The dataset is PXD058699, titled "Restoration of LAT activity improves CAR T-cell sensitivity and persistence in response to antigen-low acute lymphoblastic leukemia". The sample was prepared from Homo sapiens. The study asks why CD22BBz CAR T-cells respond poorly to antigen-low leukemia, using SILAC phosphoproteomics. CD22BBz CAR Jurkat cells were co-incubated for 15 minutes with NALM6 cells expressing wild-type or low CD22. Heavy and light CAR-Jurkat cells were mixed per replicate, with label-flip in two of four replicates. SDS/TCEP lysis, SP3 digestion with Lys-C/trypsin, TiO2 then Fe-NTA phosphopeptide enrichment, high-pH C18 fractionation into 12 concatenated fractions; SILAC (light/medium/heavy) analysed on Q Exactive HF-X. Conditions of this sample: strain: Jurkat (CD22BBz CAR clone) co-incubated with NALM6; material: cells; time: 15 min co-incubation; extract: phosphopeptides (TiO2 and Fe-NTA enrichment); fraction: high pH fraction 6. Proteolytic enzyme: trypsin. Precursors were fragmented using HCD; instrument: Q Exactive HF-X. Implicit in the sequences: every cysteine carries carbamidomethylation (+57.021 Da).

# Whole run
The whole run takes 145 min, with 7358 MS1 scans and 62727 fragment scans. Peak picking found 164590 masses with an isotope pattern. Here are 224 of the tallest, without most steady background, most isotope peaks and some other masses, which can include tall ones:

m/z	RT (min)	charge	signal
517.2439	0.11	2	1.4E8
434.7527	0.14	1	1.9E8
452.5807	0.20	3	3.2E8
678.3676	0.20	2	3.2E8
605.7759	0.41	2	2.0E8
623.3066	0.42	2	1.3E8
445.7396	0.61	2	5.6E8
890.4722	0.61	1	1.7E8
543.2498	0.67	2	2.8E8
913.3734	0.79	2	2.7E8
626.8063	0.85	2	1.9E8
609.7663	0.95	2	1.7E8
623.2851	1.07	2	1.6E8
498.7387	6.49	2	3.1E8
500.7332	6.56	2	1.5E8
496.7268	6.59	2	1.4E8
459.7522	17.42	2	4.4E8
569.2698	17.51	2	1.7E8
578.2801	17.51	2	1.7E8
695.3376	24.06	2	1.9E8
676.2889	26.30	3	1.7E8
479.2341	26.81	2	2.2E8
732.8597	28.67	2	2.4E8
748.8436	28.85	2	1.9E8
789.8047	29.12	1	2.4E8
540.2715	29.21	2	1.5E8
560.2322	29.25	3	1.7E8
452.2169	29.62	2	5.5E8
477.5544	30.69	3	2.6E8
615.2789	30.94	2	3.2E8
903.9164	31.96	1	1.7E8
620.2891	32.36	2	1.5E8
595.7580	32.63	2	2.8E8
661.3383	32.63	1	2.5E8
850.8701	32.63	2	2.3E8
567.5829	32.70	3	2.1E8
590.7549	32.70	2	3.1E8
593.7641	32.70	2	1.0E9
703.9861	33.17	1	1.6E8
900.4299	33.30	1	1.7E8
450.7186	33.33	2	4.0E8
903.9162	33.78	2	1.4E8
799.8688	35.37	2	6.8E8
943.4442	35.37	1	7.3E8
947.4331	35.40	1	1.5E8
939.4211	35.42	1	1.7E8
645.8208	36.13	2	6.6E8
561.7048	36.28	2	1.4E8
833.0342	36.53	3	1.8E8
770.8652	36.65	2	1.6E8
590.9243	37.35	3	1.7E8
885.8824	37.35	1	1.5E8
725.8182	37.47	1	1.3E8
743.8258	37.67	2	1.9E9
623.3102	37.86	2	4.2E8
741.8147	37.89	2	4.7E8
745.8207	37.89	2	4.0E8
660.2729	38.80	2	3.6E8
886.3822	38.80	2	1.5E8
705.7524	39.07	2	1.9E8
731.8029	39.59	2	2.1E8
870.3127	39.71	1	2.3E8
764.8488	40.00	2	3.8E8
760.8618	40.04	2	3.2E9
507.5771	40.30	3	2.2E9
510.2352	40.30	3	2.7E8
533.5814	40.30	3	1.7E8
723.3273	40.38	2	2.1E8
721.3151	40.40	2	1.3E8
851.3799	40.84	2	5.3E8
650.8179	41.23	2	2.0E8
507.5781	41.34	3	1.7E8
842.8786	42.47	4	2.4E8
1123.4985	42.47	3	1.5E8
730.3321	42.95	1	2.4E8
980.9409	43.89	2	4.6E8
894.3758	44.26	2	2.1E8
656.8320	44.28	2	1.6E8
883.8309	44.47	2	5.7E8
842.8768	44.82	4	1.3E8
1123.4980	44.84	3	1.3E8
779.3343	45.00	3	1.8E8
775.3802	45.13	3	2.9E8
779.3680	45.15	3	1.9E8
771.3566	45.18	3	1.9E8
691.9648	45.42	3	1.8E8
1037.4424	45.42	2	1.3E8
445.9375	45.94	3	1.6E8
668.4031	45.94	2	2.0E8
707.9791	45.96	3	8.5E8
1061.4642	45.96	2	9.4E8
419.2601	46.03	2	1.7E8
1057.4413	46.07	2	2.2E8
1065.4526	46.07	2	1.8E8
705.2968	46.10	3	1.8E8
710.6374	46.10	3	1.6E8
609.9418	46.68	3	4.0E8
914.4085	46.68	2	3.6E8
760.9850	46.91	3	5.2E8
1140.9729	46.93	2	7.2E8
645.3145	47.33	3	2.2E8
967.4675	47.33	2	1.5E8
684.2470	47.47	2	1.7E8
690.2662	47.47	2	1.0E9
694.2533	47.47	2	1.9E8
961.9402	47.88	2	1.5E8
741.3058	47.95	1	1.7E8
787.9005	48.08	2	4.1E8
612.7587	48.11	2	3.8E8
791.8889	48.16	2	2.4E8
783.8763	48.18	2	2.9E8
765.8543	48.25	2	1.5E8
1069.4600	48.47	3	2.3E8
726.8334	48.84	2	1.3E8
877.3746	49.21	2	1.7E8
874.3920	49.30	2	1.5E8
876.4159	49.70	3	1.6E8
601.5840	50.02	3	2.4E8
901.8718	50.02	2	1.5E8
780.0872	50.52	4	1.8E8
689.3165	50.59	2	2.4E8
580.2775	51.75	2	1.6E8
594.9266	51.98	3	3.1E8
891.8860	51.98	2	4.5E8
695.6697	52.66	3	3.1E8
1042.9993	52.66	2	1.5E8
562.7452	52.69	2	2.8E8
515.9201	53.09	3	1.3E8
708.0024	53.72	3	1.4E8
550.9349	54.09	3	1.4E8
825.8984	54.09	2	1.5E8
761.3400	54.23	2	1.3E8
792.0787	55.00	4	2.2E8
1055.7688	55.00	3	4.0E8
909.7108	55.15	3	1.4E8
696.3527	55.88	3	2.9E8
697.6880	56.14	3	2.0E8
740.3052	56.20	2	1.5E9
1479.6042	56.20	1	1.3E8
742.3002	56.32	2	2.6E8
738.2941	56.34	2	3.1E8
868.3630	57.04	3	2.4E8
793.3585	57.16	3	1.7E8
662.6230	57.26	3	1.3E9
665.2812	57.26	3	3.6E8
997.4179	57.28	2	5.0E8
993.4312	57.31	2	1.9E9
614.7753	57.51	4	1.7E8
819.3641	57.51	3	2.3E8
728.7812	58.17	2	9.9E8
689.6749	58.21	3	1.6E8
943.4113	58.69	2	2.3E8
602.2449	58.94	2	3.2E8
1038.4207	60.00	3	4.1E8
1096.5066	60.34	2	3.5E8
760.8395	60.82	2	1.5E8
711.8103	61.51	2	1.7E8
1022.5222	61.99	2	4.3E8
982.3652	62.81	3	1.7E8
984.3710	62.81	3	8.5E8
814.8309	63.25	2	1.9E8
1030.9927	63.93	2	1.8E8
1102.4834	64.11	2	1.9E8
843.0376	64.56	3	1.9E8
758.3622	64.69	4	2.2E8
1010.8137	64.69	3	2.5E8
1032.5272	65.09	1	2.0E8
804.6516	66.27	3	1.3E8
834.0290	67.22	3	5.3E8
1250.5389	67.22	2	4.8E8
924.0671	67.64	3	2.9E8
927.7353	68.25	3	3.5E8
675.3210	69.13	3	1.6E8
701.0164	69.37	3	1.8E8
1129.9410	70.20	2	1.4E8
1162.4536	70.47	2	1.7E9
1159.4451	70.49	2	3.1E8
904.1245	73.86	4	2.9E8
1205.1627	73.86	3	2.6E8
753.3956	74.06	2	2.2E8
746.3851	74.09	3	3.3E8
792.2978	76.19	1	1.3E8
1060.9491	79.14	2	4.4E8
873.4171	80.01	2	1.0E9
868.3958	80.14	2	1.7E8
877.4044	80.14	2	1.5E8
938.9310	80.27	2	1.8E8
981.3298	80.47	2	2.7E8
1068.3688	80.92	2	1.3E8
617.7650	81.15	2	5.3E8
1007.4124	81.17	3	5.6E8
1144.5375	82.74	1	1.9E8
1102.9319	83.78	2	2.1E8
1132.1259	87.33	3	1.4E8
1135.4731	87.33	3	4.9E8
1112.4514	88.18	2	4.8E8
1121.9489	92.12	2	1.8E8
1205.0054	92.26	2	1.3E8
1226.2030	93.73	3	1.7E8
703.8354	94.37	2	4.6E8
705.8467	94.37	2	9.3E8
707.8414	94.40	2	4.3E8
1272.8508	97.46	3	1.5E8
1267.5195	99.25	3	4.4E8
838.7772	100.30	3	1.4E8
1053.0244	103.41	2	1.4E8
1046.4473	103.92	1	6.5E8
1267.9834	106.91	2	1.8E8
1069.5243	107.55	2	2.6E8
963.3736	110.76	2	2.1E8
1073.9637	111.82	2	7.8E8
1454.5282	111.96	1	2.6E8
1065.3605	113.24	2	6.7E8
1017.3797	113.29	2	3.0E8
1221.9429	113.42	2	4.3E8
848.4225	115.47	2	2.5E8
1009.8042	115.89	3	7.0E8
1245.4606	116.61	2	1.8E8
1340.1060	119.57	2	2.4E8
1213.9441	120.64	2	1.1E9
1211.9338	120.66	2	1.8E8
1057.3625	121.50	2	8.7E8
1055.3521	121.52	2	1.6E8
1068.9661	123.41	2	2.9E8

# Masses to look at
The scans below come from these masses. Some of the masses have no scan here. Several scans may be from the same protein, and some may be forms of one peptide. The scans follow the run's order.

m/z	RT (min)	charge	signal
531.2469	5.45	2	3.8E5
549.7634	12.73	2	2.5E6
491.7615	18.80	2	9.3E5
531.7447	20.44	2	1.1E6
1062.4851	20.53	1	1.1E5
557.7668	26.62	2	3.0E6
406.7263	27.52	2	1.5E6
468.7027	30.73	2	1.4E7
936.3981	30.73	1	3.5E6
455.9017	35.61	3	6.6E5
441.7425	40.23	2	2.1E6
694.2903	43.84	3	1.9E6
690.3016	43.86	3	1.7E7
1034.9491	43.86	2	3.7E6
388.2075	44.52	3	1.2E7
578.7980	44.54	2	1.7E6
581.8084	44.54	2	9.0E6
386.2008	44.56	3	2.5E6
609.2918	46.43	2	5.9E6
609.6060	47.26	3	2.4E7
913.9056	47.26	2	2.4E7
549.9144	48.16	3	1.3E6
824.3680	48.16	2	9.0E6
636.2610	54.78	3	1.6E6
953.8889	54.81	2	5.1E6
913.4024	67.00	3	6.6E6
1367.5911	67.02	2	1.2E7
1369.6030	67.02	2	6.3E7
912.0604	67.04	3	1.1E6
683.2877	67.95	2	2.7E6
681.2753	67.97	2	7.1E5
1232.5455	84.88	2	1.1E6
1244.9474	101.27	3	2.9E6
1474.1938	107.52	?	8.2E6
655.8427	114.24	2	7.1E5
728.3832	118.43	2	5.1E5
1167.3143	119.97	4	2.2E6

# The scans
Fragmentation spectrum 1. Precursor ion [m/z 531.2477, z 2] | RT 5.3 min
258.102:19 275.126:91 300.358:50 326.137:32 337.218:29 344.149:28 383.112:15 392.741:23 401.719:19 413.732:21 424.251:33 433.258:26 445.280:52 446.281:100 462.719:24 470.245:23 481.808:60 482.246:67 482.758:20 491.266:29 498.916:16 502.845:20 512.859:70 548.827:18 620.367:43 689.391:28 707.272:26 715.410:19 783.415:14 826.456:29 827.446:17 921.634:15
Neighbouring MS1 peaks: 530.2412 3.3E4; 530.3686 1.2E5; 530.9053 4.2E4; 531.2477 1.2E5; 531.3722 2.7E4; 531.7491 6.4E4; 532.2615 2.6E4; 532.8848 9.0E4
Possible identities:
1. HHS(ph)PVSWK(+4), 99%
From: DNA dC->dU-editing enzyme APOBEC-3F (APOBEC3F, Q8IUX4)
Peaks accounted for: 275.126 b2 | 620.367 y5 | 424.251 y3 | 337.218 y2 | 826.456 y7-H3PO4 | 689.391 y6-H3PO4 | 344.149 b3-H3PO4 | 707.272 b6-H2O | 462.719 y7 2+ | 413.732 y7-H3PO4 2+

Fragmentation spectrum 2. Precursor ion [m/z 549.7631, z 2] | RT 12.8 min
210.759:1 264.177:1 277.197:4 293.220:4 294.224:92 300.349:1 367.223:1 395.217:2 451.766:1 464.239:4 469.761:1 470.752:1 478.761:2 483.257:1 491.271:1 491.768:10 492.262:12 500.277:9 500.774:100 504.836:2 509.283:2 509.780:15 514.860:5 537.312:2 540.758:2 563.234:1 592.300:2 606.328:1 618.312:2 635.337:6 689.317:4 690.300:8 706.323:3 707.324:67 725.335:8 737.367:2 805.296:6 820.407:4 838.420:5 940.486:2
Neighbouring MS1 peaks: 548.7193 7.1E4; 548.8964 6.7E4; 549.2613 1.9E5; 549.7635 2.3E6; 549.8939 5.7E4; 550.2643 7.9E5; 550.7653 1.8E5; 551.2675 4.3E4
Possible identities:
1. R(+6)TMS(ph)QDLR(+6), 99%
From: Rho GTPase-activating protein 25 (ARHGAP25, P42331)
Peaks accounted for: 500.774 prec-H3PO4 2+ | 294.224 y2 | 707.324 b6-H3PO4 | 805.296 b6 | 838.420 y7-H3PO4 | 820.407 b7-H3PO4 | 277.197 y2-NH3 | 464.239 b4-H3PO4 | 537.312 y4 | 540.758 prec-H2O 2+ | 737.367 y6-H3PO4 | 592.300 b5-H3PO4 | 395.217 b3 | 606.328 y5-H3PO4 | 367.223 a3 | 264.177 b2

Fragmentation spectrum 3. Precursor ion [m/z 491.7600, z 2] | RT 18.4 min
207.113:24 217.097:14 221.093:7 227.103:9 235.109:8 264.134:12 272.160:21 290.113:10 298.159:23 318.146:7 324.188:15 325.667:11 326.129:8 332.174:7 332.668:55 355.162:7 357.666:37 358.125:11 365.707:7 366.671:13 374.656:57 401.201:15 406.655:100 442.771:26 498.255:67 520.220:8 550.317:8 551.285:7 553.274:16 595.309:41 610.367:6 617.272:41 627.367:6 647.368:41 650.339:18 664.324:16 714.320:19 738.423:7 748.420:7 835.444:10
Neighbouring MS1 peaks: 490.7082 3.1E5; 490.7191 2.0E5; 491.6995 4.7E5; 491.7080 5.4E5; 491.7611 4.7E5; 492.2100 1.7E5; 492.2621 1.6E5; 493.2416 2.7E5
Possible identities:
1. FSTPEQAAK(+4), 99%
From: Heterogeneous nuclear ribonucleoprotein L (HNRNPL, P14866)
Peaks accounted for: 647.368 y6 | 207.113 a2 | 324.188 y6 2+ | 217.097 b2-H2O | 835.444 y8 | 550.317 y5 | 235.109 b2 | 748.420 y7 | 318.146 b3-H2O | 365.707 y7-H2O 2+

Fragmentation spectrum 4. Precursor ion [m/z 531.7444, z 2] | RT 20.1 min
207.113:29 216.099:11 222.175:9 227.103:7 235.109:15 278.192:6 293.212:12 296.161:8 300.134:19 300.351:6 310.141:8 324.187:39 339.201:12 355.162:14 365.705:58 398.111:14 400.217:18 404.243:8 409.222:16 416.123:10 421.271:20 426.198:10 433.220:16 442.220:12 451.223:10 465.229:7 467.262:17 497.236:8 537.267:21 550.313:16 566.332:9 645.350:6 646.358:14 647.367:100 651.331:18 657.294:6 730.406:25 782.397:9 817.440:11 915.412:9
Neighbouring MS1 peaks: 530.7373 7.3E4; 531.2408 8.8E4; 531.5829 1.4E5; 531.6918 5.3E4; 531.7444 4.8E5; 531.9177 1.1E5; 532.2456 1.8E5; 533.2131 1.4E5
Against scan 3, this peptide measures about 79.97 Da heavier. Shared peaks include that scan's b2, y5, y6 and y6 2+. Moved by the same mass: scan 3's y8 to 915.412.
Possible identities:
1. FST(ph)PEQAAK(+4), 98%
From: Heterogeneous nuclear ribonucleoprotein L (HNRNPL, P14866)
Peaks accounted for: 647.367 y6 | 365.705 y7-H3PO4 2+ | 324.187 y6 2+ | 207.113 a2 | 730.406 y7-H3PO4 | 421.271 y4 | 409.222 y8-H3PO4 2+ | 550.313 y5 | 235.109 b2 | 355.162 int. PEQ | 398.111 b3-H2O | 293.212 y3 | 817.440 y8-H3PO4 | 426.198 int. PEQA | 416.123 b3 | 915.412 y8 | 222.175 y2 | 497.236 int. PEQAA | 404.243 y4-NH3 | 227.103 int. PE

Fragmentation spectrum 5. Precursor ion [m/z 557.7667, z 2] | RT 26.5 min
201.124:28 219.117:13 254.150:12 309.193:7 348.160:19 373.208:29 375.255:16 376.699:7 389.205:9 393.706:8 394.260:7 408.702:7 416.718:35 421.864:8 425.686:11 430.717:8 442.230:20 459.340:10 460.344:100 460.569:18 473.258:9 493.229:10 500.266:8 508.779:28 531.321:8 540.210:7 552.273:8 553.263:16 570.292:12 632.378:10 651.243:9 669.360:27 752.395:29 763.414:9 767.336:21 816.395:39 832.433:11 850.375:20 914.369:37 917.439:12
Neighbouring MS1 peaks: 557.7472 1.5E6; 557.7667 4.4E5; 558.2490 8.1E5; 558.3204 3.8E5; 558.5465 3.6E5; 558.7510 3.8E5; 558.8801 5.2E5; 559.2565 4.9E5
Possible identities:
1. ALS(ph)MTHGSVK(+4), 98%
From: Sodium-dependent phosphate transporter 2 (SLC20A2, Q08357)
Peaks accounted for: 416.718 y8-H3PO4 2+ | 373.208 y7-H2O 2+ | 508.779 prec-H3PO4 2+ | 767.336 b8-H3PO4 | 254.150 b3-H3PO4 | 832.433 y8-H3PO4 | 632.378 y6 | 473.258 y9-H3PO4 2+ | 763.414 y7 | 531.321 y5 | 394.260 y4

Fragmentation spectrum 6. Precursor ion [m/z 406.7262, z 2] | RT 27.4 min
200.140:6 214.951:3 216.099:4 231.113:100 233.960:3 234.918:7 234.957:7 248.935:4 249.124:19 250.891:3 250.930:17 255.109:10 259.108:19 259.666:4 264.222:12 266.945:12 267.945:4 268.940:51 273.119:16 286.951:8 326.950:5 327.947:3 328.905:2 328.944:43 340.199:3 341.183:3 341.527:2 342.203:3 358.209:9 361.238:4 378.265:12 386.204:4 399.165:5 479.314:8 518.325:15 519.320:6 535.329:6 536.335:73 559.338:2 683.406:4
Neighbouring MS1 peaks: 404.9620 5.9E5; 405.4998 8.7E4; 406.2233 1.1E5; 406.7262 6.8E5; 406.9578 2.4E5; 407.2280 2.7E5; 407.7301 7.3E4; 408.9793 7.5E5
Possible identities:
1. EFGTNIK(+4), 99%
From: Endoplasmin (HSP90B1, P14625) (or a close relative)
Peaks accounted for: 536.335 y5 | 259.108 b2-H2O | 249.124 a2 | 273.119 int. GTN | 518.325 y5-H2O | 378.265 y3 | 264.222 y2 | 255.109 int. GTN-H2O | 479.314 y4 | 386.204 int. GTNI | 259.666 y5-H2O 2+ | 361.238 y3-NH3 | 683.406 y6 | 342.203 y6 2+

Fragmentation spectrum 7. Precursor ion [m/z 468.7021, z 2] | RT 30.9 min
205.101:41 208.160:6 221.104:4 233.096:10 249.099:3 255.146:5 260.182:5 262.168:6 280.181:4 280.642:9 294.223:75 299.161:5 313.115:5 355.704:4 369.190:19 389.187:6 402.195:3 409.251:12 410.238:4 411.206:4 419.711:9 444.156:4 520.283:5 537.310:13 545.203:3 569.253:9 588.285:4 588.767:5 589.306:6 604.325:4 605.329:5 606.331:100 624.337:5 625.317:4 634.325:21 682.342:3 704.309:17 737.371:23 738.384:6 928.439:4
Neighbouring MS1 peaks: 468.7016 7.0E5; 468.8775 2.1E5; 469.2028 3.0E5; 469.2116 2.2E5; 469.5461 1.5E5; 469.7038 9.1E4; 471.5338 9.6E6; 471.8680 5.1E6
Compared with scan 2, the neutral mass is about 162.12 Da lighter. Recurring here: scan 2's y2 and y4. Shifted by that mass: scan 2's b3 to 233.096 (b2 here).
Possible identities:
1. TMS(ph)QDLR(+6), 99%
From: Rho GTPase-activating protein 25 (ARHGAP25, P42331)
Peaks accounted for: 606.331 y5-H3PO4 | 294.223 y2 | 205.101 a2 | 737.371 y6-H3PO4 | 369.190 y6-H3PO4 2+ | 704.309 y5 | 537.310 y4 | 409.251 y3 | 233.096 b2 | 419.711 prec-H3PO4 2+ | 520.283 y4-NH3 | 545.203 b5-H3PO4

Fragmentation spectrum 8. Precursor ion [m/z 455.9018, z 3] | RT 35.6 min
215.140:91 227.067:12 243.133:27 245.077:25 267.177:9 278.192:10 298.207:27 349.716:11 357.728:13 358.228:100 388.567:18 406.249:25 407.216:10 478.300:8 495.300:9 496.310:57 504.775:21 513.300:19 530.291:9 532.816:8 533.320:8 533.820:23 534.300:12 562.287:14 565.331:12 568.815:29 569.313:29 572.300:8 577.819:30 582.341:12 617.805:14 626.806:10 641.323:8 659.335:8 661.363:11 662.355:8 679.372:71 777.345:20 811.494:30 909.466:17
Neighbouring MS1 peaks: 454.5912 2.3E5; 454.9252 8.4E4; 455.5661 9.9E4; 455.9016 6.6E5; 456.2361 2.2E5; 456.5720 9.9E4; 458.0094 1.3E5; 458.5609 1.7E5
Possible identities:
1. LEDVK(+4)NS(ph)PTFK(+4), 99%
From: Tumor protein D52 (TPD52, P55327)
Peaks accounted for: 215.140 a2 | 679.372 y6-H3PO4 | 496.310 y4 | 577.819 y10-H3PO4 2+ | 811.494 y7-H3PO4 | 298.207 y2 | 243.133 b2 | 406.249 y7-H3PO4 2+ | 245.077 int. ED | 504.775 y8 2+ | 777.345 y6 | 513.300 y9-H3PO4 2+ | 909.466 y7 | 617.805 y10-H2O 2+ | 562.287 y9 2+ | 227.067 int. ED-H2O | 565.331 y5-H3PO4 | 626.806 y10 2+ | 478.300 y4-H2O

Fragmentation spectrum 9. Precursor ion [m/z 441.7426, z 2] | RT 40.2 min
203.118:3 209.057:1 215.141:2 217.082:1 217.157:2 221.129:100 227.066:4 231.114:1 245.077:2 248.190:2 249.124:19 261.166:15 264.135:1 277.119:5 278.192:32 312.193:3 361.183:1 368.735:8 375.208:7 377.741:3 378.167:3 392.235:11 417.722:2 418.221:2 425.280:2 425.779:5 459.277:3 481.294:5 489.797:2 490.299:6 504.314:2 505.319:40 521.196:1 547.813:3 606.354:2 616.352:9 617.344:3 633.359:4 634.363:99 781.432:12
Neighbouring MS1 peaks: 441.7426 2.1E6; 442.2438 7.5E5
Possible identities:
1. TFEINPR(+6), 99%
From: Endoplasmin (HSP90B1, P14625) (or a close relative)
Peaks accounted for: 221.129 a2 | 634.363 y5 | 505.319 y4 | 278.192 y2 | 249.124 b2 | 261.166 y2-NH3 | 781.432 y6 | 392.235 y3 | 616.352 y5-H2O | 375.208 y3-NH3 | 277.119 int. FE | 378.167 b3 | 231.114 b2-H2O

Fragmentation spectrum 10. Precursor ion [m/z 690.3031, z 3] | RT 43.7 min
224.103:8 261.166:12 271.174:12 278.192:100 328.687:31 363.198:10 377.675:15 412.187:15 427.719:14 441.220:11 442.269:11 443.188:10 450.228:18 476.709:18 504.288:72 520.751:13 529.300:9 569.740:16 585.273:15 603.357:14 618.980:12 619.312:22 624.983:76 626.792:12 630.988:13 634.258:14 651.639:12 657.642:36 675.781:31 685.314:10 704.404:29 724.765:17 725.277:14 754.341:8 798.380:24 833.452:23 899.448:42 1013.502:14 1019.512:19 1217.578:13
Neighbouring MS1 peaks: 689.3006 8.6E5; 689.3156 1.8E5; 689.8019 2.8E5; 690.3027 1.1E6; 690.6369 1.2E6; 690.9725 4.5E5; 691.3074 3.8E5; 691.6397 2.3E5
Possible identities:
1. R(+6)R(+6)FS(ph)DS(ph)EGEETVPEPR(+6), 99%
From: Battenin (CLN3, Q13286)
Peaks accounted for: 278.192 y2 | 504.288 y4 | 657.642 prec-H3PO4 3+ | 328.687 b5-H3PO4 2+ | 704.404 y6 | 833.452 y7 | 1019.512 y9 | 476.709 b7-H3PO4 2+ | 724.765 b11-H2O 2+ | 569.740 b9-H3PO4 2+ | 377.675 b5 2+ | 412.187 b6-H3PO4 2+ | 603.357 y5 | 634.258 b10-H3PO4 2+ | 1217.578 y11-H3PO4 | 261.166 y2-NH3 | 271.174 b4-H3PO4 2+ | 754.341 b5

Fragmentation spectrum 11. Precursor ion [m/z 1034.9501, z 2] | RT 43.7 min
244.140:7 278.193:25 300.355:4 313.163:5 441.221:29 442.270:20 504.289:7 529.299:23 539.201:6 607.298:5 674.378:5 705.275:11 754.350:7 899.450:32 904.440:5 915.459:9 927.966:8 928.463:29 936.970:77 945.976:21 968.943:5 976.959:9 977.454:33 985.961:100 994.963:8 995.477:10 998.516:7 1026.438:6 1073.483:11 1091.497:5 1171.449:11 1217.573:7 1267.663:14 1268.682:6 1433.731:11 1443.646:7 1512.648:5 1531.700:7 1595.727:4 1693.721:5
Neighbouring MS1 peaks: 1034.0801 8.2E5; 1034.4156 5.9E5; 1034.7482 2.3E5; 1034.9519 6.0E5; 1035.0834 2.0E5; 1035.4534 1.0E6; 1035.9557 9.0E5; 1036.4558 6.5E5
Possible identities:
1. R(+6)R(+6)FS(ph)DS(ph)EGEETVPEPR(+6), 30%
2. R(+6)R(+6)FS(ph)DSEGEET(ph)VPEPR(+6), 20%
3. R(+6)R(+6)FSDS(ph)EGEET(ph)VPEPR(+6), 10%
4. something else, 40%
The site of the modification is ambiguous.
From: Battenin (CLN3, Q13286), if the peptide is right
Peaks accounted for (best match): 985.961 prec-H3PO4 2+ | 278.193 y2 | 504.289 y4 | 1217.573 y11-H3PO4 | 754.350 b5 | 1026.438 prec-NH3 2+ | 1693.721 b14-H3PO4

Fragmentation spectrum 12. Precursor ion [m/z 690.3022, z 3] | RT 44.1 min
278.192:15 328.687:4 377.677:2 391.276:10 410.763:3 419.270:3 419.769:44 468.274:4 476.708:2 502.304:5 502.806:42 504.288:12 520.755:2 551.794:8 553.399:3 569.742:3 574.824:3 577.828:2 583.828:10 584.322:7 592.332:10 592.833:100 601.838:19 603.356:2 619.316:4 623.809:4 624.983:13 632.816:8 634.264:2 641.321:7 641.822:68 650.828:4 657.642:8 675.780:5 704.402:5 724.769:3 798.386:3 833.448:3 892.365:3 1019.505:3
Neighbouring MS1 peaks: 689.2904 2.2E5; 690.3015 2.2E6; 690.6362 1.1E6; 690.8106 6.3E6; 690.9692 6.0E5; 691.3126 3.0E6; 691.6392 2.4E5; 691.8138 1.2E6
The same precursor as scan 10 and at about the same time. Shared peaks include scan 10's b5 2+, y2, y4, y5, y6, y7 and y9.
Possible identities:
1. R(+6)R(+6)FS(ph)DS(ph)EGEETVPEPR(+6), 90%
From: Battenin (CLN3, Q13286)
Peaks accounted for: 278.192 y2 | 504.288 y4 | 657.642 prec-H3PO4 3+ | 704.402 y6 | 328.687 b5-H3PO4 2+ | 833.448 y7 | 724.769 b11-H2O 2+ | 1019.505 y9 | 569.742 b9-H3PO4 2+ | 377.677 b5 2+ | 634.264 b10-H3PO4 2+ | 603.356 y5 | 476.708 b7-H3PO4 2+

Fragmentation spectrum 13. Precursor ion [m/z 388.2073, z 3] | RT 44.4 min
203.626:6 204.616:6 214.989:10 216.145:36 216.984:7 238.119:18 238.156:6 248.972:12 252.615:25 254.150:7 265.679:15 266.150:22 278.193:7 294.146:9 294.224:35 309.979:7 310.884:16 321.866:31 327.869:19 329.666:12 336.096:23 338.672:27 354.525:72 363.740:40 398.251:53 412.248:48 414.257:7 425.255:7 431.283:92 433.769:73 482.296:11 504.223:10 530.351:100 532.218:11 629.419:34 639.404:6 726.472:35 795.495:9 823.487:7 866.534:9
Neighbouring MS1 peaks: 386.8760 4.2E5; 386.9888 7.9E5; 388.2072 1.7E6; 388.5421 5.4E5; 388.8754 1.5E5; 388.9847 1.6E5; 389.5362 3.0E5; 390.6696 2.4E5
Possible identities:
1. TPAS(ph)PVVHIR(+6), 99%
From: Heterogeneous nuclear ribonucleoprotein L (HNRNPL, P14866)
Peaks accounted for: 530.351 y4 | 431.283 y3 | 433.769 y8-H3PO4 2+ | 354.525 y9 3+ | 398.251 y7-H3PO4 2+ | 363.740 y6 2+ | 216.145 y3 2+ | 726.472 y6 | 294.224 y2 | 629.419 y5 | 336.096 int. PAS(ph) | 265.679 y4 2+ | 532.218 int. PAS(ph)PV | 482.296 y9-H3PO4 2+ | 795.495 y7-H3PO4 | 866.534 y8-H3PO4 | 414.257 y3-NH3

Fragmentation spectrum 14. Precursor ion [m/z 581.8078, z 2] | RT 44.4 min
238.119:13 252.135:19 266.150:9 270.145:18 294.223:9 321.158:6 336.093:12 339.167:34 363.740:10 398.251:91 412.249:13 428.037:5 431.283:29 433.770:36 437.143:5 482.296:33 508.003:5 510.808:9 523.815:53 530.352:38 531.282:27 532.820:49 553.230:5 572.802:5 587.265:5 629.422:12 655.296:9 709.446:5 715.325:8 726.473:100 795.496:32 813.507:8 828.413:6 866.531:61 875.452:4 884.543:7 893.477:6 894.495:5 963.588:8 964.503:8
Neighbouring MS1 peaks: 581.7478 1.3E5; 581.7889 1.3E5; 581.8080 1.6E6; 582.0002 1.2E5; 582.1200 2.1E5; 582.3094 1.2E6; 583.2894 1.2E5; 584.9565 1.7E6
Same neutral mass as scan 13, at another charge and at about the same time. Shared peaks include scan 13's y2, y3, y4, y5, y6 and y6 2+.
Possible identities:
1. TPAS(ph)PVVHIR(+6), 99%
From: Heterogeneous nuclear ribonucleoprotein L (HNRNPL, P14866)
Peaks accounted for: 726.473 y6 | 398.251 y7-H3PO4 2+ | 866.531 y8-H3PO4 | 532.820 prec-H3PO4 2+ | 530.352 y4 | 433.770 y8-H3PO4 2+ | 339.167 b4-H3PO4 | 482.296 y9-H3PO4 2+ | 795.496 y7-H3PO4 | 431.283 y3 | 531.282 y9 2+ | 252.135 b3-H2O | 270.145 b3 | 336.093 int. PAS(ph) | 629.422 y5 | 363.740 y6 2+ | 294.223 y2 | 964.503 y8 | 963.588 y9-H3PO4 | 893.477 y7 | 437.143 b4 | 572.802 prec-H2O 2+ | 709.446 y6-NH3 | 875.452 y7-H2O

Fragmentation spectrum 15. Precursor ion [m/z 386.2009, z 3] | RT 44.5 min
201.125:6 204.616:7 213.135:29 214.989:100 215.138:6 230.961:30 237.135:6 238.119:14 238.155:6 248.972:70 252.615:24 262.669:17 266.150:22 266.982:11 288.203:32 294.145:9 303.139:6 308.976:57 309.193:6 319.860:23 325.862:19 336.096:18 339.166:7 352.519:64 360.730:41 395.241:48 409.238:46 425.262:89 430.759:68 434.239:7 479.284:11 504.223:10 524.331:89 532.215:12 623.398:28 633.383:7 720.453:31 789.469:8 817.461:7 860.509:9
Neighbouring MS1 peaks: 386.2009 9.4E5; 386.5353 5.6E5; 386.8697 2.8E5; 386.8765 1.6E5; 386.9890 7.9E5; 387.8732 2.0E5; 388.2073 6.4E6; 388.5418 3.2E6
Compared with scan 13, the neutral mass is about 6.02 Da lighter. Shifted by that mass, divided by the ion's charge: that scan's y2 to 288.203, y3 to 425.262, y3 2+ to 213.135, y4 to 524.331, y4 2+ to 262.669.
Possible identities:
1. TPAS(ph)PVVHIR, 99%
From: Heterogeneous nuclear ribonucleoprotein L (HNRNPL, P14866)
Peaks accounted for: 524.331 y4 | 425.262 y3 | 430.759 y8-H3PO4 2+ | 352.519 y9 3+ | 395.241 y7-H3PO4 2+ | 360.730 y6 2+ | 288.203 y2 | 720.453 y6 | 213.135 y3 2+ | 623.398 y5 | 336.096 int. PAS(ph) | 262.669 y4 2+ | 532.215 int. PAS(ph)PV | 479.284 y9-H3PO4 2+ | 860.509 y8-H3PO4 | 789.469 y7-H3PO4 | 339.166 b4-H3PO4 | 237.135 int. VH

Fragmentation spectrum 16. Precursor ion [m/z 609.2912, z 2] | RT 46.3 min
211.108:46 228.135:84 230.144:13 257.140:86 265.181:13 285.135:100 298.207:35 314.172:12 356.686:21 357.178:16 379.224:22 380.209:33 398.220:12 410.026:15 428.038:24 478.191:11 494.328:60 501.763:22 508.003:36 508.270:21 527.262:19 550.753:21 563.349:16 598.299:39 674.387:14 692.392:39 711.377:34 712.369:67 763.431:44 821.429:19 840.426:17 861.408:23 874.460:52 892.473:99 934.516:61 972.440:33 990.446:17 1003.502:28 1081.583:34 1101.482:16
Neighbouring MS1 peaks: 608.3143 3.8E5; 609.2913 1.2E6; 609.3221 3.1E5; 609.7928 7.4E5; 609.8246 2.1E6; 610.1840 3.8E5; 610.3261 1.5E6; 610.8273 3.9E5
Possible identities:
1. VQEAES(ph)PVFK(+4), 99%
From: Sodium-dependent phosphate transporter 2 (SLC20A2, Q08357)
Peaks accounted for: 892.473 y8-H3PO4 | 228.135 b2 | 494.328 y4 | 211.108 b2-NH3 | 763.431 y7-H3PO4 | 692.392 y6-H3PO4 | 298.207 y2 | 972.440 y8-H2O | 861.408 y7 | 550.753 y9-H2O 2+ | 990.446 y8 | 357.178 b3 | 563.349 y5-H3PO4 | 1101.482 y9-NH3

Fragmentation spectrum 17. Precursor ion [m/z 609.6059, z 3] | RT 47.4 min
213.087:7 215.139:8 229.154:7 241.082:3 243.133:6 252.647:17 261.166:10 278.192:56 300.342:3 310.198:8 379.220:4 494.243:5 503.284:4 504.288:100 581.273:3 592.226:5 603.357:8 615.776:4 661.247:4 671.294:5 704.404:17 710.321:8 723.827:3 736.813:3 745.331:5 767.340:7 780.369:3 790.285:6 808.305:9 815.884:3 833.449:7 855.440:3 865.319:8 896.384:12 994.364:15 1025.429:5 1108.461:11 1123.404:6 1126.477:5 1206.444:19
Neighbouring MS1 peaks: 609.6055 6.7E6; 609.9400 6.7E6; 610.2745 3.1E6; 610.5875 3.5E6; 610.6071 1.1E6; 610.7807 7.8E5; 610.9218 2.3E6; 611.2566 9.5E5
Compared with scan 12, the neutral mass is about 242.09 Da lighter. The peaks in common include scan 12's y2, y4, y5, y6 and y7.
Possible identities:
1. R(+6)FS(ph)DSEGEETVPEPR(+6), 99%
From: Battenin (CLN3, Q13286)
Peaks accounted for: 504.288 y4 | 278.192 y2 | 1206.444 b10-H2O | 704.404 y6 | 252.647 y4 2+ | 994.364 b8 | 896.384 b8-H3PO4 | 261.166 y2-NH3 | 808.305 b6 | 603.357 y5 | 865.319 b7 | 310.198 b2 | 710.321 b6-H3PO4 | 833.449 y7 | 767.340 b7-H3PO4 | 1123.404 b9 | 790.285 b6-H2O | 494.243 b4-H3PO4 | 592.226 b4 | 1025.429 b9-H3PO4 | 1126.477 b10-H3PO4 | 379.220 b3-H3PO4 | 661.247 b5-H2O | 581.273 b5-H3PO4

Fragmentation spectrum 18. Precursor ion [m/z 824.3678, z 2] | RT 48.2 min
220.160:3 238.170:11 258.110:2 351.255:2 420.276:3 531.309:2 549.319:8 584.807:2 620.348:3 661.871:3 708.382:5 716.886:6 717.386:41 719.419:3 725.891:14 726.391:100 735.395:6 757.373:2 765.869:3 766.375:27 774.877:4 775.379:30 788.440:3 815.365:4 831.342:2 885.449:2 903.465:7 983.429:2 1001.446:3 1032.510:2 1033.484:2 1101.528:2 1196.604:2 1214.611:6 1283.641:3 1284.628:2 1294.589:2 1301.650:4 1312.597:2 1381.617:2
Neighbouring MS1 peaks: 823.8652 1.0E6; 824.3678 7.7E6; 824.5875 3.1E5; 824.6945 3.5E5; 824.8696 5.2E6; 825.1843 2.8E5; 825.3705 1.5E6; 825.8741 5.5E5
Possible identities:
1. EGALSR(+6)VS(ph)DES(ph)LSK(+4), 98%
From: Sodium-dependent phosphate transporter 2 (SLC20A2, Q08357)
Peaks accounted for: 775.379 prec-H3PO4 2+ | 238.170 y2 | 549.319 y5-H3PO4 | 903.465 b9-H3PO4 | 815.365 prec-H2O 2+ | 220.160 y2-H2O | 719.419 b7 | 420.276 y4-H3PO4 | 788.440 b8-H3PO4 | 620.348 b6 | 1001.446 b9 | 351.255 y3 | 1032.510 b10-H3PO4 | 258.110 b3 | 983.429 b9-H2O | 831.342 y7-H3PO4 | 1312.597 b12-H3PO4

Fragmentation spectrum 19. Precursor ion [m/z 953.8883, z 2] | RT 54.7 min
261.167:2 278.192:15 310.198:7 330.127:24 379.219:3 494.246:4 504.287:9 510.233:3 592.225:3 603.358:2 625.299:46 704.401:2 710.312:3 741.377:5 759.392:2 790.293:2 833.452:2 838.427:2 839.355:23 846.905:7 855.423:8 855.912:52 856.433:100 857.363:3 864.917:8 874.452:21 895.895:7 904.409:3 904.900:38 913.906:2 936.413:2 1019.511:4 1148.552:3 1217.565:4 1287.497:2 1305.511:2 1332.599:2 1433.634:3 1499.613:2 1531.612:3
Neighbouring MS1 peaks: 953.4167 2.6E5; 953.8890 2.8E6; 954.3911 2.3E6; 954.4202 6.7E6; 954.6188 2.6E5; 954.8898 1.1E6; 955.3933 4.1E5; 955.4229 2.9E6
Against scan 17, the neutral mass is about 79.97 Da heavier. Shared peaks include scan 17's b2, b4, y2, y4, y5, y6 and y7.
Possible identities:
1. R(+6)FS(ph)DS(ph)EGEETVPEPR(+6), 99%
From: Battenin (CLN3, Q13286)
Peaks accounted for: 904.900 prec-H3PO4 2+ | 278.192 y2 | 504.287 y4 | 310.198 b2 | 494.246 b4-H3PO4 | 1019.511 y9 | 1217.565 y11-H3PO4 | 379.219 b3-H3PO4 | 592.225 b4 | 1531.612 b13-H3PO4 | 1148.552 y10 | 1332.599 y12-H3PO4 | 833.452 y7 | 1499.613 y13-H3PO4 | 704.401 y6 | 790.293 b6-H3PO4 | 261.167 y2-NH3 | 603.358 y5 | 1305.511 b11-H3PO4

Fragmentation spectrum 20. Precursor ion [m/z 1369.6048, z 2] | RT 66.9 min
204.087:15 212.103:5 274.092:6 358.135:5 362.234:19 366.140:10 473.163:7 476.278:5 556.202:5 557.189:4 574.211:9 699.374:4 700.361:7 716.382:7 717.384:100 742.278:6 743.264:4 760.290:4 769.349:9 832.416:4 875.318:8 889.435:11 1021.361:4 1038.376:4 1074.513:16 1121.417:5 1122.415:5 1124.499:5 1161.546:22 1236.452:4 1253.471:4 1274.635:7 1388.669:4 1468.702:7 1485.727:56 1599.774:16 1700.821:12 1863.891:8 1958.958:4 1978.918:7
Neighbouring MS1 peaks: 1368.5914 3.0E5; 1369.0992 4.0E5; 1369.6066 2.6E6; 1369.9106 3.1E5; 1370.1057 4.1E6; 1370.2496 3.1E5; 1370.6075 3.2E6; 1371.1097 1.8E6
Possible identities:
1. NDQDTWDYTNPNLSGQGDPGSNPNK(+4), 99%
From: Heterogeneous nuclear ribonucleoprotein L (HNRNPL, P14866)
Peaks accounted for: 717.384 y7 | 1485.727 y15 | 1161.546 y12 | 362.234 y3 | 1599.774 y16 | 1074.513 y11 | 1700.821 y17 | 889.435 y9 | 574.211 b5 | 875.318 b7 | 1863.891 y18 | 1468.702 y15-NH3 | 473.163 b4 | 1274.635 y13 | 700.361 y7-NH3 | 1978.918 y19 | 742.278 b6-H2O | 476.278 y4 | 358.135 b3 | 556.202 b5-H2O | 212.103 int. NP | 1122.415 b9-NH3 | 1121.417 b9-H2O | 1038.376 b8 | 699.374 y7-H2O | 743.264 b6-NH3 | 1236.452 b10-NH3 | 760.290 b6 | 1388.669 y14 | 832.416 y8 | 1253.471 b10 | 1021.361 b8-NH3 | 557.189 b5-NH3

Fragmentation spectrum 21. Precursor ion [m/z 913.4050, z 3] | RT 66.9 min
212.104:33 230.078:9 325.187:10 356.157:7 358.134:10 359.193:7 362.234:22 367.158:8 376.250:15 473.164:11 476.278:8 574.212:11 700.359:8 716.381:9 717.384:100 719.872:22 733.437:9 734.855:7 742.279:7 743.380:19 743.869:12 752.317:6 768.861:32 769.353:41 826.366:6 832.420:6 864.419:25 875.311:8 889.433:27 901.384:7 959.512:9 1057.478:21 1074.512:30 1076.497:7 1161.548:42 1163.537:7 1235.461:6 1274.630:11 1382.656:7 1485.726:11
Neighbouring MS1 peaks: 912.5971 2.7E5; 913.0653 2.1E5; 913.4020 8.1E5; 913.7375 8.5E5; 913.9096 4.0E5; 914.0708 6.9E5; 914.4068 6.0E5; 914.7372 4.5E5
Same neutral mass as scan 20, at another charge and at about the same time. The peaks in common include scan 20's y3, y4, y7, y9, y11, y12, y13 and y15.
Possible identities:
1. NDQDTWDYTNPNLSGQGDPGSNPNK(+4), 99%
From: Heterogeneous nuclear ribonucleoprotein L (HNRNPL, P14866)
Peaks accounted for: 717.384 y7 | 1161.548 y12 | 212.104 int. NP | 1074.512 y11 | 889.433 y9 | 362.234 y3 | 1057.478 y11-NH3 | 1274.630 y13 | 1485.726 y15 | 574.212 b5 | 473.164 b4 | 358.134 b3 | 325.187 int. PNL | 230.078 b2 | 875.311 b7 | 700.359 y7-NH3 | 476.278 y4 | 356.157 int. PGSN | 742.279 b6-H2O | 359.193 y7 2+ | 734.855 y15-NH3 2+ | 1235.461 b10-H2O

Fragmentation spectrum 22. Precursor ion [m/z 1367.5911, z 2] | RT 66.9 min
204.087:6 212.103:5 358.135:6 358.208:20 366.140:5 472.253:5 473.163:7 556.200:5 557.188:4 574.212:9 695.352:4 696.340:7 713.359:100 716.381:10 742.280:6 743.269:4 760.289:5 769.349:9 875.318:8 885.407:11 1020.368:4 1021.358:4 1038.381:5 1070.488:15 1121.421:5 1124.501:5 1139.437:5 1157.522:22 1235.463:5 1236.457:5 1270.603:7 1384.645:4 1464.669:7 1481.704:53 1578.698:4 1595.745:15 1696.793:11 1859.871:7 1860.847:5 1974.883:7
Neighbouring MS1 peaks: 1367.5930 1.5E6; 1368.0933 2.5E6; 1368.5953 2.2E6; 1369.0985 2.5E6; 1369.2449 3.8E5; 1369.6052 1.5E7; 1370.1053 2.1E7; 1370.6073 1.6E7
Relative to scan 21, this peptide measures about 4.03 Da lighter. Recurring here: that scan's b3, b4, b5 and b7. Shifted by that mass: that scan's y3 to 358.208, y4 to 472.253, y7 to 713.359, y9 to 885.407, y11 to 1070.488.
Possible identities:
1. NDQDTWDYTNPNLSGQGDPGSNPNK, 99%
From: Heterogeneous nuclear ribonucleoprotein L (HNRNPL, P14866)
Peaks accounted for: 713.359 y7 | 1481.704 y15 | 1157.522 y12 | 358.208 y3 | 1595.745 y16 | 1070.488 y11 | 885.407 y9 | 1696.793 y17 | 574.212 b5 | 875.318 b7 | 1270.603 y13 | 1974.883 y19 | 473.163 b4 | 1464.669 y15-NH3 | 1859.871 y18 | 358.135 b3 | 742.280 b6-H2O | 1121.421 b9-H2O | 472.253 y4 | 556.200 b5-H2O | 760.289 b6 | 212.103 int. NP | 1038.381 b8 | 1236.457 b10-NH3 | 1139.437 b9 | 1235.463 b10-H2O | 743.269 b6-NH3 | 695.352 y7-H2O | 1020.368 b8-H2O | 1021.358 b8-NH3 | 1384.645 y14 | 557.188 b5-NH3

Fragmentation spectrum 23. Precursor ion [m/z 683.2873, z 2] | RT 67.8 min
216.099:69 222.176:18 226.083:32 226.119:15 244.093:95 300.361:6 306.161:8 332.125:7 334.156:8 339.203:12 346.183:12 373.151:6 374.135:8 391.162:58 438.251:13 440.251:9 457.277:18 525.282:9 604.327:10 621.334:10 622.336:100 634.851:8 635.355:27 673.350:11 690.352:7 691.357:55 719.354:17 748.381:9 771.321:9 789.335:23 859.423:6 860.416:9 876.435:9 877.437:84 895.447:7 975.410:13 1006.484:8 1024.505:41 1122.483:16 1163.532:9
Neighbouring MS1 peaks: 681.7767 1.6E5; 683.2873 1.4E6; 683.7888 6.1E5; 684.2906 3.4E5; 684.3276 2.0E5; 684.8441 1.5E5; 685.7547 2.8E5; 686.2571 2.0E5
Possible identities:
1. NEFWS(ph)PSSEAK(+4), 99%
From: Rho GTPase-activating protein 25 (ARHGAP25, P42331)
Peaks accounted for: 622.336 y6 | 244.093 b2 | 877.437 y8-H3PO4 | 216.099 a2 | 391.162 b3 | 691.357 y7-H3PO4 | 1024.505 y9-H3PO4 | 226.083 b2-H2O | 789.335 y7 | 222.176 y2 | 1122.483 y9 | 438.251 y4 | 975.410 y8 | 346.183 y7-H3PO4 2+ | 604.327 y6-H2O | 525.282 y5 | 771.321 y7-H2O | 374.135 b3-NH3 | 334.156 int. FW | 306.161 int. FW-CO | 373.151 b3-H2O

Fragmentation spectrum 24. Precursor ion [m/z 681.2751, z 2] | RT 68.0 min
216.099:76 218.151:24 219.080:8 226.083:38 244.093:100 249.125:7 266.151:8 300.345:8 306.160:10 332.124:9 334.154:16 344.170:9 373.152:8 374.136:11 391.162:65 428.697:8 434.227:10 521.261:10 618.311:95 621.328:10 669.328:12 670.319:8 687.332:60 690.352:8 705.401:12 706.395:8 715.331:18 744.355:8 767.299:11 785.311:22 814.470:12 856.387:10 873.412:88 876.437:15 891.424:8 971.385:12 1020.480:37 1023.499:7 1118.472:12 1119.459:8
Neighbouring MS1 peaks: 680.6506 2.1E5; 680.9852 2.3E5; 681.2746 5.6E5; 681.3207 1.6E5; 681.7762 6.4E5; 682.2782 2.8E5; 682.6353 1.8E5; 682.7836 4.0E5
Relative to scan 23, this peptide measures about 4.02 Da lighter. The peaks in common include that scan's b2 and b3. Moved by the same mass: that scan's y2 to 218.151, y4 to 434.227, y5 to 521.261, y6 to 618.311, y7 to 785.311.
Possible identities:
1. NEFWS(ph)PSSEAK, 99%
From: Rho GTPase-activating protein 25 (ARHGAP25, P42331)
Peaks accounted for: 244.093 b2 | 618.311 y6 | 873.412 y8-H3PO4 | 216.099 a2 | 391.162 b3 | 687.332 y7-H3PO4 | 226.083 b2-H2O | 1020.480 y9-H3PO4 | 218.151 y2 | 785.311 y7 | 334.154 int. FW | 971.385 y8 | 1118.472 y9 | 767.299 y7-H2O | 374.136 b3-NH3 | 434.227 y4 | 306.160 int. FW-CO | 521.261 y5 | 344.170 y7-H3PO4 2+ | 373.152 b3-H2O

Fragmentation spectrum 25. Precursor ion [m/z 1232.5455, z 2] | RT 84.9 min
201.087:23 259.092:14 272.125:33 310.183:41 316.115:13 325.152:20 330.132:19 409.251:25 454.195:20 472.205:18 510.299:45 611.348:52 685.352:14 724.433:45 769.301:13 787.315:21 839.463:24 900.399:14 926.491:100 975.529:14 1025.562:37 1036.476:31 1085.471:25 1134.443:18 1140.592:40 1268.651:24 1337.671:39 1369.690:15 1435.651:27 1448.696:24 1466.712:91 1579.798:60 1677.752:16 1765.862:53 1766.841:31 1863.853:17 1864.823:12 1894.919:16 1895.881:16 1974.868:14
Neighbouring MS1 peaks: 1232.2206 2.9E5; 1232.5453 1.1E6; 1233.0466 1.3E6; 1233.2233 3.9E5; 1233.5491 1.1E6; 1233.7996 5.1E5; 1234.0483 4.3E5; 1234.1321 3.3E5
Possible identities:
1. EAAAEEGELES(ph)QDVSDLTTVER(+6), 99%
From: Transcription initiation factor TFIID subunit 11 (TAF11, Q15544)
Peaks accounted for: 926.491 y8 | 1466.712 y13-H3PO4 | 1579.798 y14-H3PO4 | 1765.862 y16-H3PO4 | 611.348 y5 | 510.299 y4 | 724.433 y6 | 310.183 y2 | 1140.592 y10 | 1337.671 y12-H3PO4 | 1025.562 y9 | 272.125 b3 | 1435.651 y12 | 409.251 y3 | 839.463 y7 | 1268.651 y11 | 201.087 b2 | 787.315 b8 | 325.152 b4-H2O | 454.195 b5-H2O | 330.132 int. AEE | 472.205 b5 | 1863.853 y16 | 1894.919 y17-H3PO4 | 1974.868 y17-H2O | 900.399 b9 | 259.092 int. EE | 769.301 b8-H2O | 316.115 int. EEG

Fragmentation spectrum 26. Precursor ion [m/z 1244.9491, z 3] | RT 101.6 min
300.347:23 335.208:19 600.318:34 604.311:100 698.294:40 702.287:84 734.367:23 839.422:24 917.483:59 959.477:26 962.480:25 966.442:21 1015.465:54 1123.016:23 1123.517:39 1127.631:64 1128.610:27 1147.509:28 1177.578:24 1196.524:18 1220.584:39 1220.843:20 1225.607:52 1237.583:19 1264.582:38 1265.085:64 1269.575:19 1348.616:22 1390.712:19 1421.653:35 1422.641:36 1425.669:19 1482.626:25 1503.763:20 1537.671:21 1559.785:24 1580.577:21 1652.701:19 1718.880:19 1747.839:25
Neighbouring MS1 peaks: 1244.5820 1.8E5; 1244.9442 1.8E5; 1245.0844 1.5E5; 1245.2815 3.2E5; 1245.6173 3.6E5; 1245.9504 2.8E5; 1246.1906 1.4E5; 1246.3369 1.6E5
Possible identities:
1. VGGTK(+4)PAGGDFGEVLNSAANASATTTEPLPEK(+4)TQES(ph)L, 45%
2. VGGTK(+4)PAGGDFGEVLNSAANASATTTEPLPEK(+4)T(ph)QESL, 15%
3. something else, 40%
The site of the modification is ambiguous.
From: Tumor protein D52 (TPD52, P55327), if the peptide is right
Peaks accounted for (best match): 604.311 y10-H2O 2+ | 1127.631 y10-H3PO4 | 917.483 y8-H3PO4 | 1015.465 y8 | 1225.607 y10 | 1220.584 y23-NH3 2+ | 959.477 b21 2+ | 1177.578 b13 | 1559.785 y14-H3PO4 | 1503.763 b16

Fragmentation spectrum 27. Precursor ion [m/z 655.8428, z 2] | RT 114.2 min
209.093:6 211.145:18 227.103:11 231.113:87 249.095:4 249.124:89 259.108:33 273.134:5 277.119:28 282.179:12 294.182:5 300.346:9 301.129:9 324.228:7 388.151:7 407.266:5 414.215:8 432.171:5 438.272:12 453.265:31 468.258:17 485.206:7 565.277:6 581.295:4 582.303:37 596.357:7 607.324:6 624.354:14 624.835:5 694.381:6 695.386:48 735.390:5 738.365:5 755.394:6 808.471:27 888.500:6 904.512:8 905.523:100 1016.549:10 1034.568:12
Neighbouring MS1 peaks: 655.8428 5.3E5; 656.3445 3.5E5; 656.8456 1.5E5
Possible identities:
1. EFEPLLNWMK(+4), 99%
From: Endoplasmin (HSP90B1, P14625)
Peaks accounted for: 905.523 y7 | 249.124 a2 | 695.386 y5 | 582.303 y4 | 259.108 b2-H2O | 453.265 y7 2+ | 277.119 b2 | 808.471 y6 | 211.145 int. PL | 468.258 y3 | 624.354 int. PLLNW | 282.179 y2 | 1034.568 y8 | 438.272 int. PLLN | 227.103 int. EP | 1016.549 y8-H2O | 301.129 int. NW | 414.215 int. LNW | 485.206 b4-H2O | 324.228 int. PLL | 388.151 b3-H2O | 565.277 y4-NH3 | 755.394 int. PLLNWM | 209.093 int. EP-H2O | 888.500 y7-NH3 | 432.171 int. NWM | 273.134 int. NW-CO

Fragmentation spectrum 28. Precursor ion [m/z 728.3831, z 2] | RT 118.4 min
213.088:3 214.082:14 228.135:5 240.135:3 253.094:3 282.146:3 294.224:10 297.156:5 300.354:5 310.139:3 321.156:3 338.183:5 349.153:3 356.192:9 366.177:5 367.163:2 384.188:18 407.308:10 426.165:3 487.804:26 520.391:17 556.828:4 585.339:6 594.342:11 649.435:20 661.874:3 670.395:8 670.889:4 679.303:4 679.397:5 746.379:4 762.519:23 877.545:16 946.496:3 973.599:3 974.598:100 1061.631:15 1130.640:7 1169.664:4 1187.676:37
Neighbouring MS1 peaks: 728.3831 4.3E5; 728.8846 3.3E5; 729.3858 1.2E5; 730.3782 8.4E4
Possible identities:
1. GLGS(ph)SPDLELLLR(+6), 98%
From: Solute carrier family 35 member C2 (SLC35C2, Q9NQQ7)
Peaks accounted for: 974.598 y8 | 1187.676 y11-H3PO4 | 487.804 y8 2+ | 762.519 y6 | 649.435 y5 | 384.188 b5-H3PO4 | 520.391 y4 | 877.545 y7 | 1061.631 y9 | 594.342 y11-H3PO4 2+ | 294.224 y2 | 407.308 y3 | 228.135 b3 | 679.397 prec-H3PO4 2+ | 297.156 b4-H3PO4 | 213.088 int. PD

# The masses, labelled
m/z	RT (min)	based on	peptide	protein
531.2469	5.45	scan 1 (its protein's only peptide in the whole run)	HHS(ph)PVSWK(+4)	APOBEC3F (rests on one peptide)
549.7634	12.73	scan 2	R(+6)TMS(ph)QDLR(+6)	ARHGAP25
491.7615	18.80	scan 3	FSTPEQAAK(+4)	HNRNPL
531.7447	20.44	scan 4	FST(ph)PEQAAK(+4)	HNRNPL
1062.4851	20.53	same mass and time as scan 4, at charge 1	FST(ph)PEQAAK(+4)	HNRNPL
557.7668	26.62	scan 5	ALS(ph)MTHGSVK(+4)	SLC20A2
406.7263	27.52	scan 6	EFGTNIK(+4)	HSP90B1 (or a close relative)
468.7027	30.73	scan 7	TMS(ph)QDLR(+6)	ARHGAP25
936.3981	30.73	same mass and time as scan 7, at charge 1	TMS(ph)QDLR(+6)	ARHGAP25
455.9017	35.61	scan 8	LEDVK(+4)NS(ph)PTFK(+4)	TPD52
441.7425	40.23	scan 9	TFEINPR(+6)	HSP90B1 (or a close relative)
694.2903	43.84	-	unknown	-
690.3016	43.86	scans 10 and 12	R(+6)R(+6)FS(ph)DS(ph)EGEETVPEPR(+6)	CLN3
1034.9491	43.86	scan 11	R(+6)R(+6)FS(ph)DS(ph)EGEETVPEPR(+6) (only a guess)	CLN3, if the peptide is right
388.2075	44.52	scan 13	TPAS(ph)PVVHIR(+6)	HNRNPL
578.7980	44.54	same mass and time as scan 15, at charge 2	TPAS(ph)PVVHIR	HNRNPL
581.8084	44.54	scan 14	TPAS(ph)PVVHIR(+6)	HNRNPL
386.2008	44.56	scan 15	TPAS(ph)PVVHIR	HNRNPL
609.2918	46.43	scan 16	VQEAES(ph)PVFK(+4)	SLC20A2
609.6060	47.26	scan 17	R(+6)FS(ph)DSEGEETVPEPR(+6)	CLN3
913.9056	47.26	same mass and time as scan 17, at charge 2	R(+6)FS(ph)DSEGEETVPEPR(+6)	CLN3
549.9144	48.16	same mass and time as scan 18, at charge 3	EGALSR(+6)VS(ph)DES(ph)LSK(+4)	SLC20A2
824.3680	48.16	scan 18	EGALSR(+6)VS(ph)DES(ph)LSK(+4)	SLC20A2
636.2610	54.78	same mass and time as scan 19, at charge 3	R(+6)FS(ph)DS(ph)EGEETVPEPR(+6)	CLN3
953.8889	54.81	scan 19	R(+6)FS(ph)DS(ph)EGEETVPEPR(+6)	CLN3
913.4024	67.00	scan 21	NDQDTWDYTNPNLSGQGDPGSNPNK(+4)	HNRNPL
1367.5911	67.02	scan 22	NDQDTWDYTNPNLSGQGDPGSNPNK	HNRNPL
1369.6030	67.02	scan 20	NDQDTWDYTNPNLSGQGDPGSNPNK(+4)	HNRNPL
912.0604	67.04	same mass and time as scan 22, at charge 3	NDQDTWDYTNPNLSGQGDPGSNPNK	HNRNPL
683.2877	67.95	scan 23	NEFWS(ph)PSSEAK(+4)	ARHGAP25
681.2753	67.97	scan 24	NEFWS(ph)PSSEAK	ARHGAP25
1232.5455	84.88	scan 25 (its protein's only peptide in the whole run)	EAAAEEGELES(ph)QDVSDLTTVER(+6)	TAF11 (rests on one peptide)
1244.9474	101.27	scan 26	VGGTK(+4)PAGGDFGEVLNSAANASATTTEPLPEK(+4)TQES(ph)L (only a guess)	TPD52, if the peptide is right
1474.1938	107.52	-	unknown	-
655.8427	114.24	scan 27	EFEPLLNWMK(+4)	HSP90B1
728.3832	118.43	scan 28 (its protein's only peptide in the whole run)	GLGS(ph)SPDLELLLR(+6)	SLC35C2 (rests on one peptide)
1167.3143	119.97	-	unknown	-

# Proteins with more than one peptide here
- Scans 2, 7, 23 and 24: 3 peptides of Rho GTPase-activating protein 25 (ARHGAP25, P42331). These scans cover residues 467-477 and 484-491 of its 645 residues.
- Scans 3, 4, 13, 14, 15, 20, 21 and 22: 3 peptides of Heterogeneous nuclear ribonucleoprotein L (HNRNPL, P14866). These scans cover residues 98-107, 278-302 and 485-493 of its 589 residues.
- Scans 5, 16 and 18: 3 peptides of Sodium-dependent phosphate transporter 2 (SLC20A2, Q08357). These scans cover residues 249-272 and 314-323 of its 652 residues.
- Scans 6, 9 and 27: 3 peptides of Endoplasmin (HSP90B1, P14625). These scans cover residues 487-493, 614-623 and 684-690 of its 803 residues. 2 of the peptides could also come from a close relative.
- Scans 10, 12, 17 and 19: 2 peptides of Battenin (CLN3, Q13286). These scans cover residues 9-24 of its 438 residues. Scan 11 may belong here too.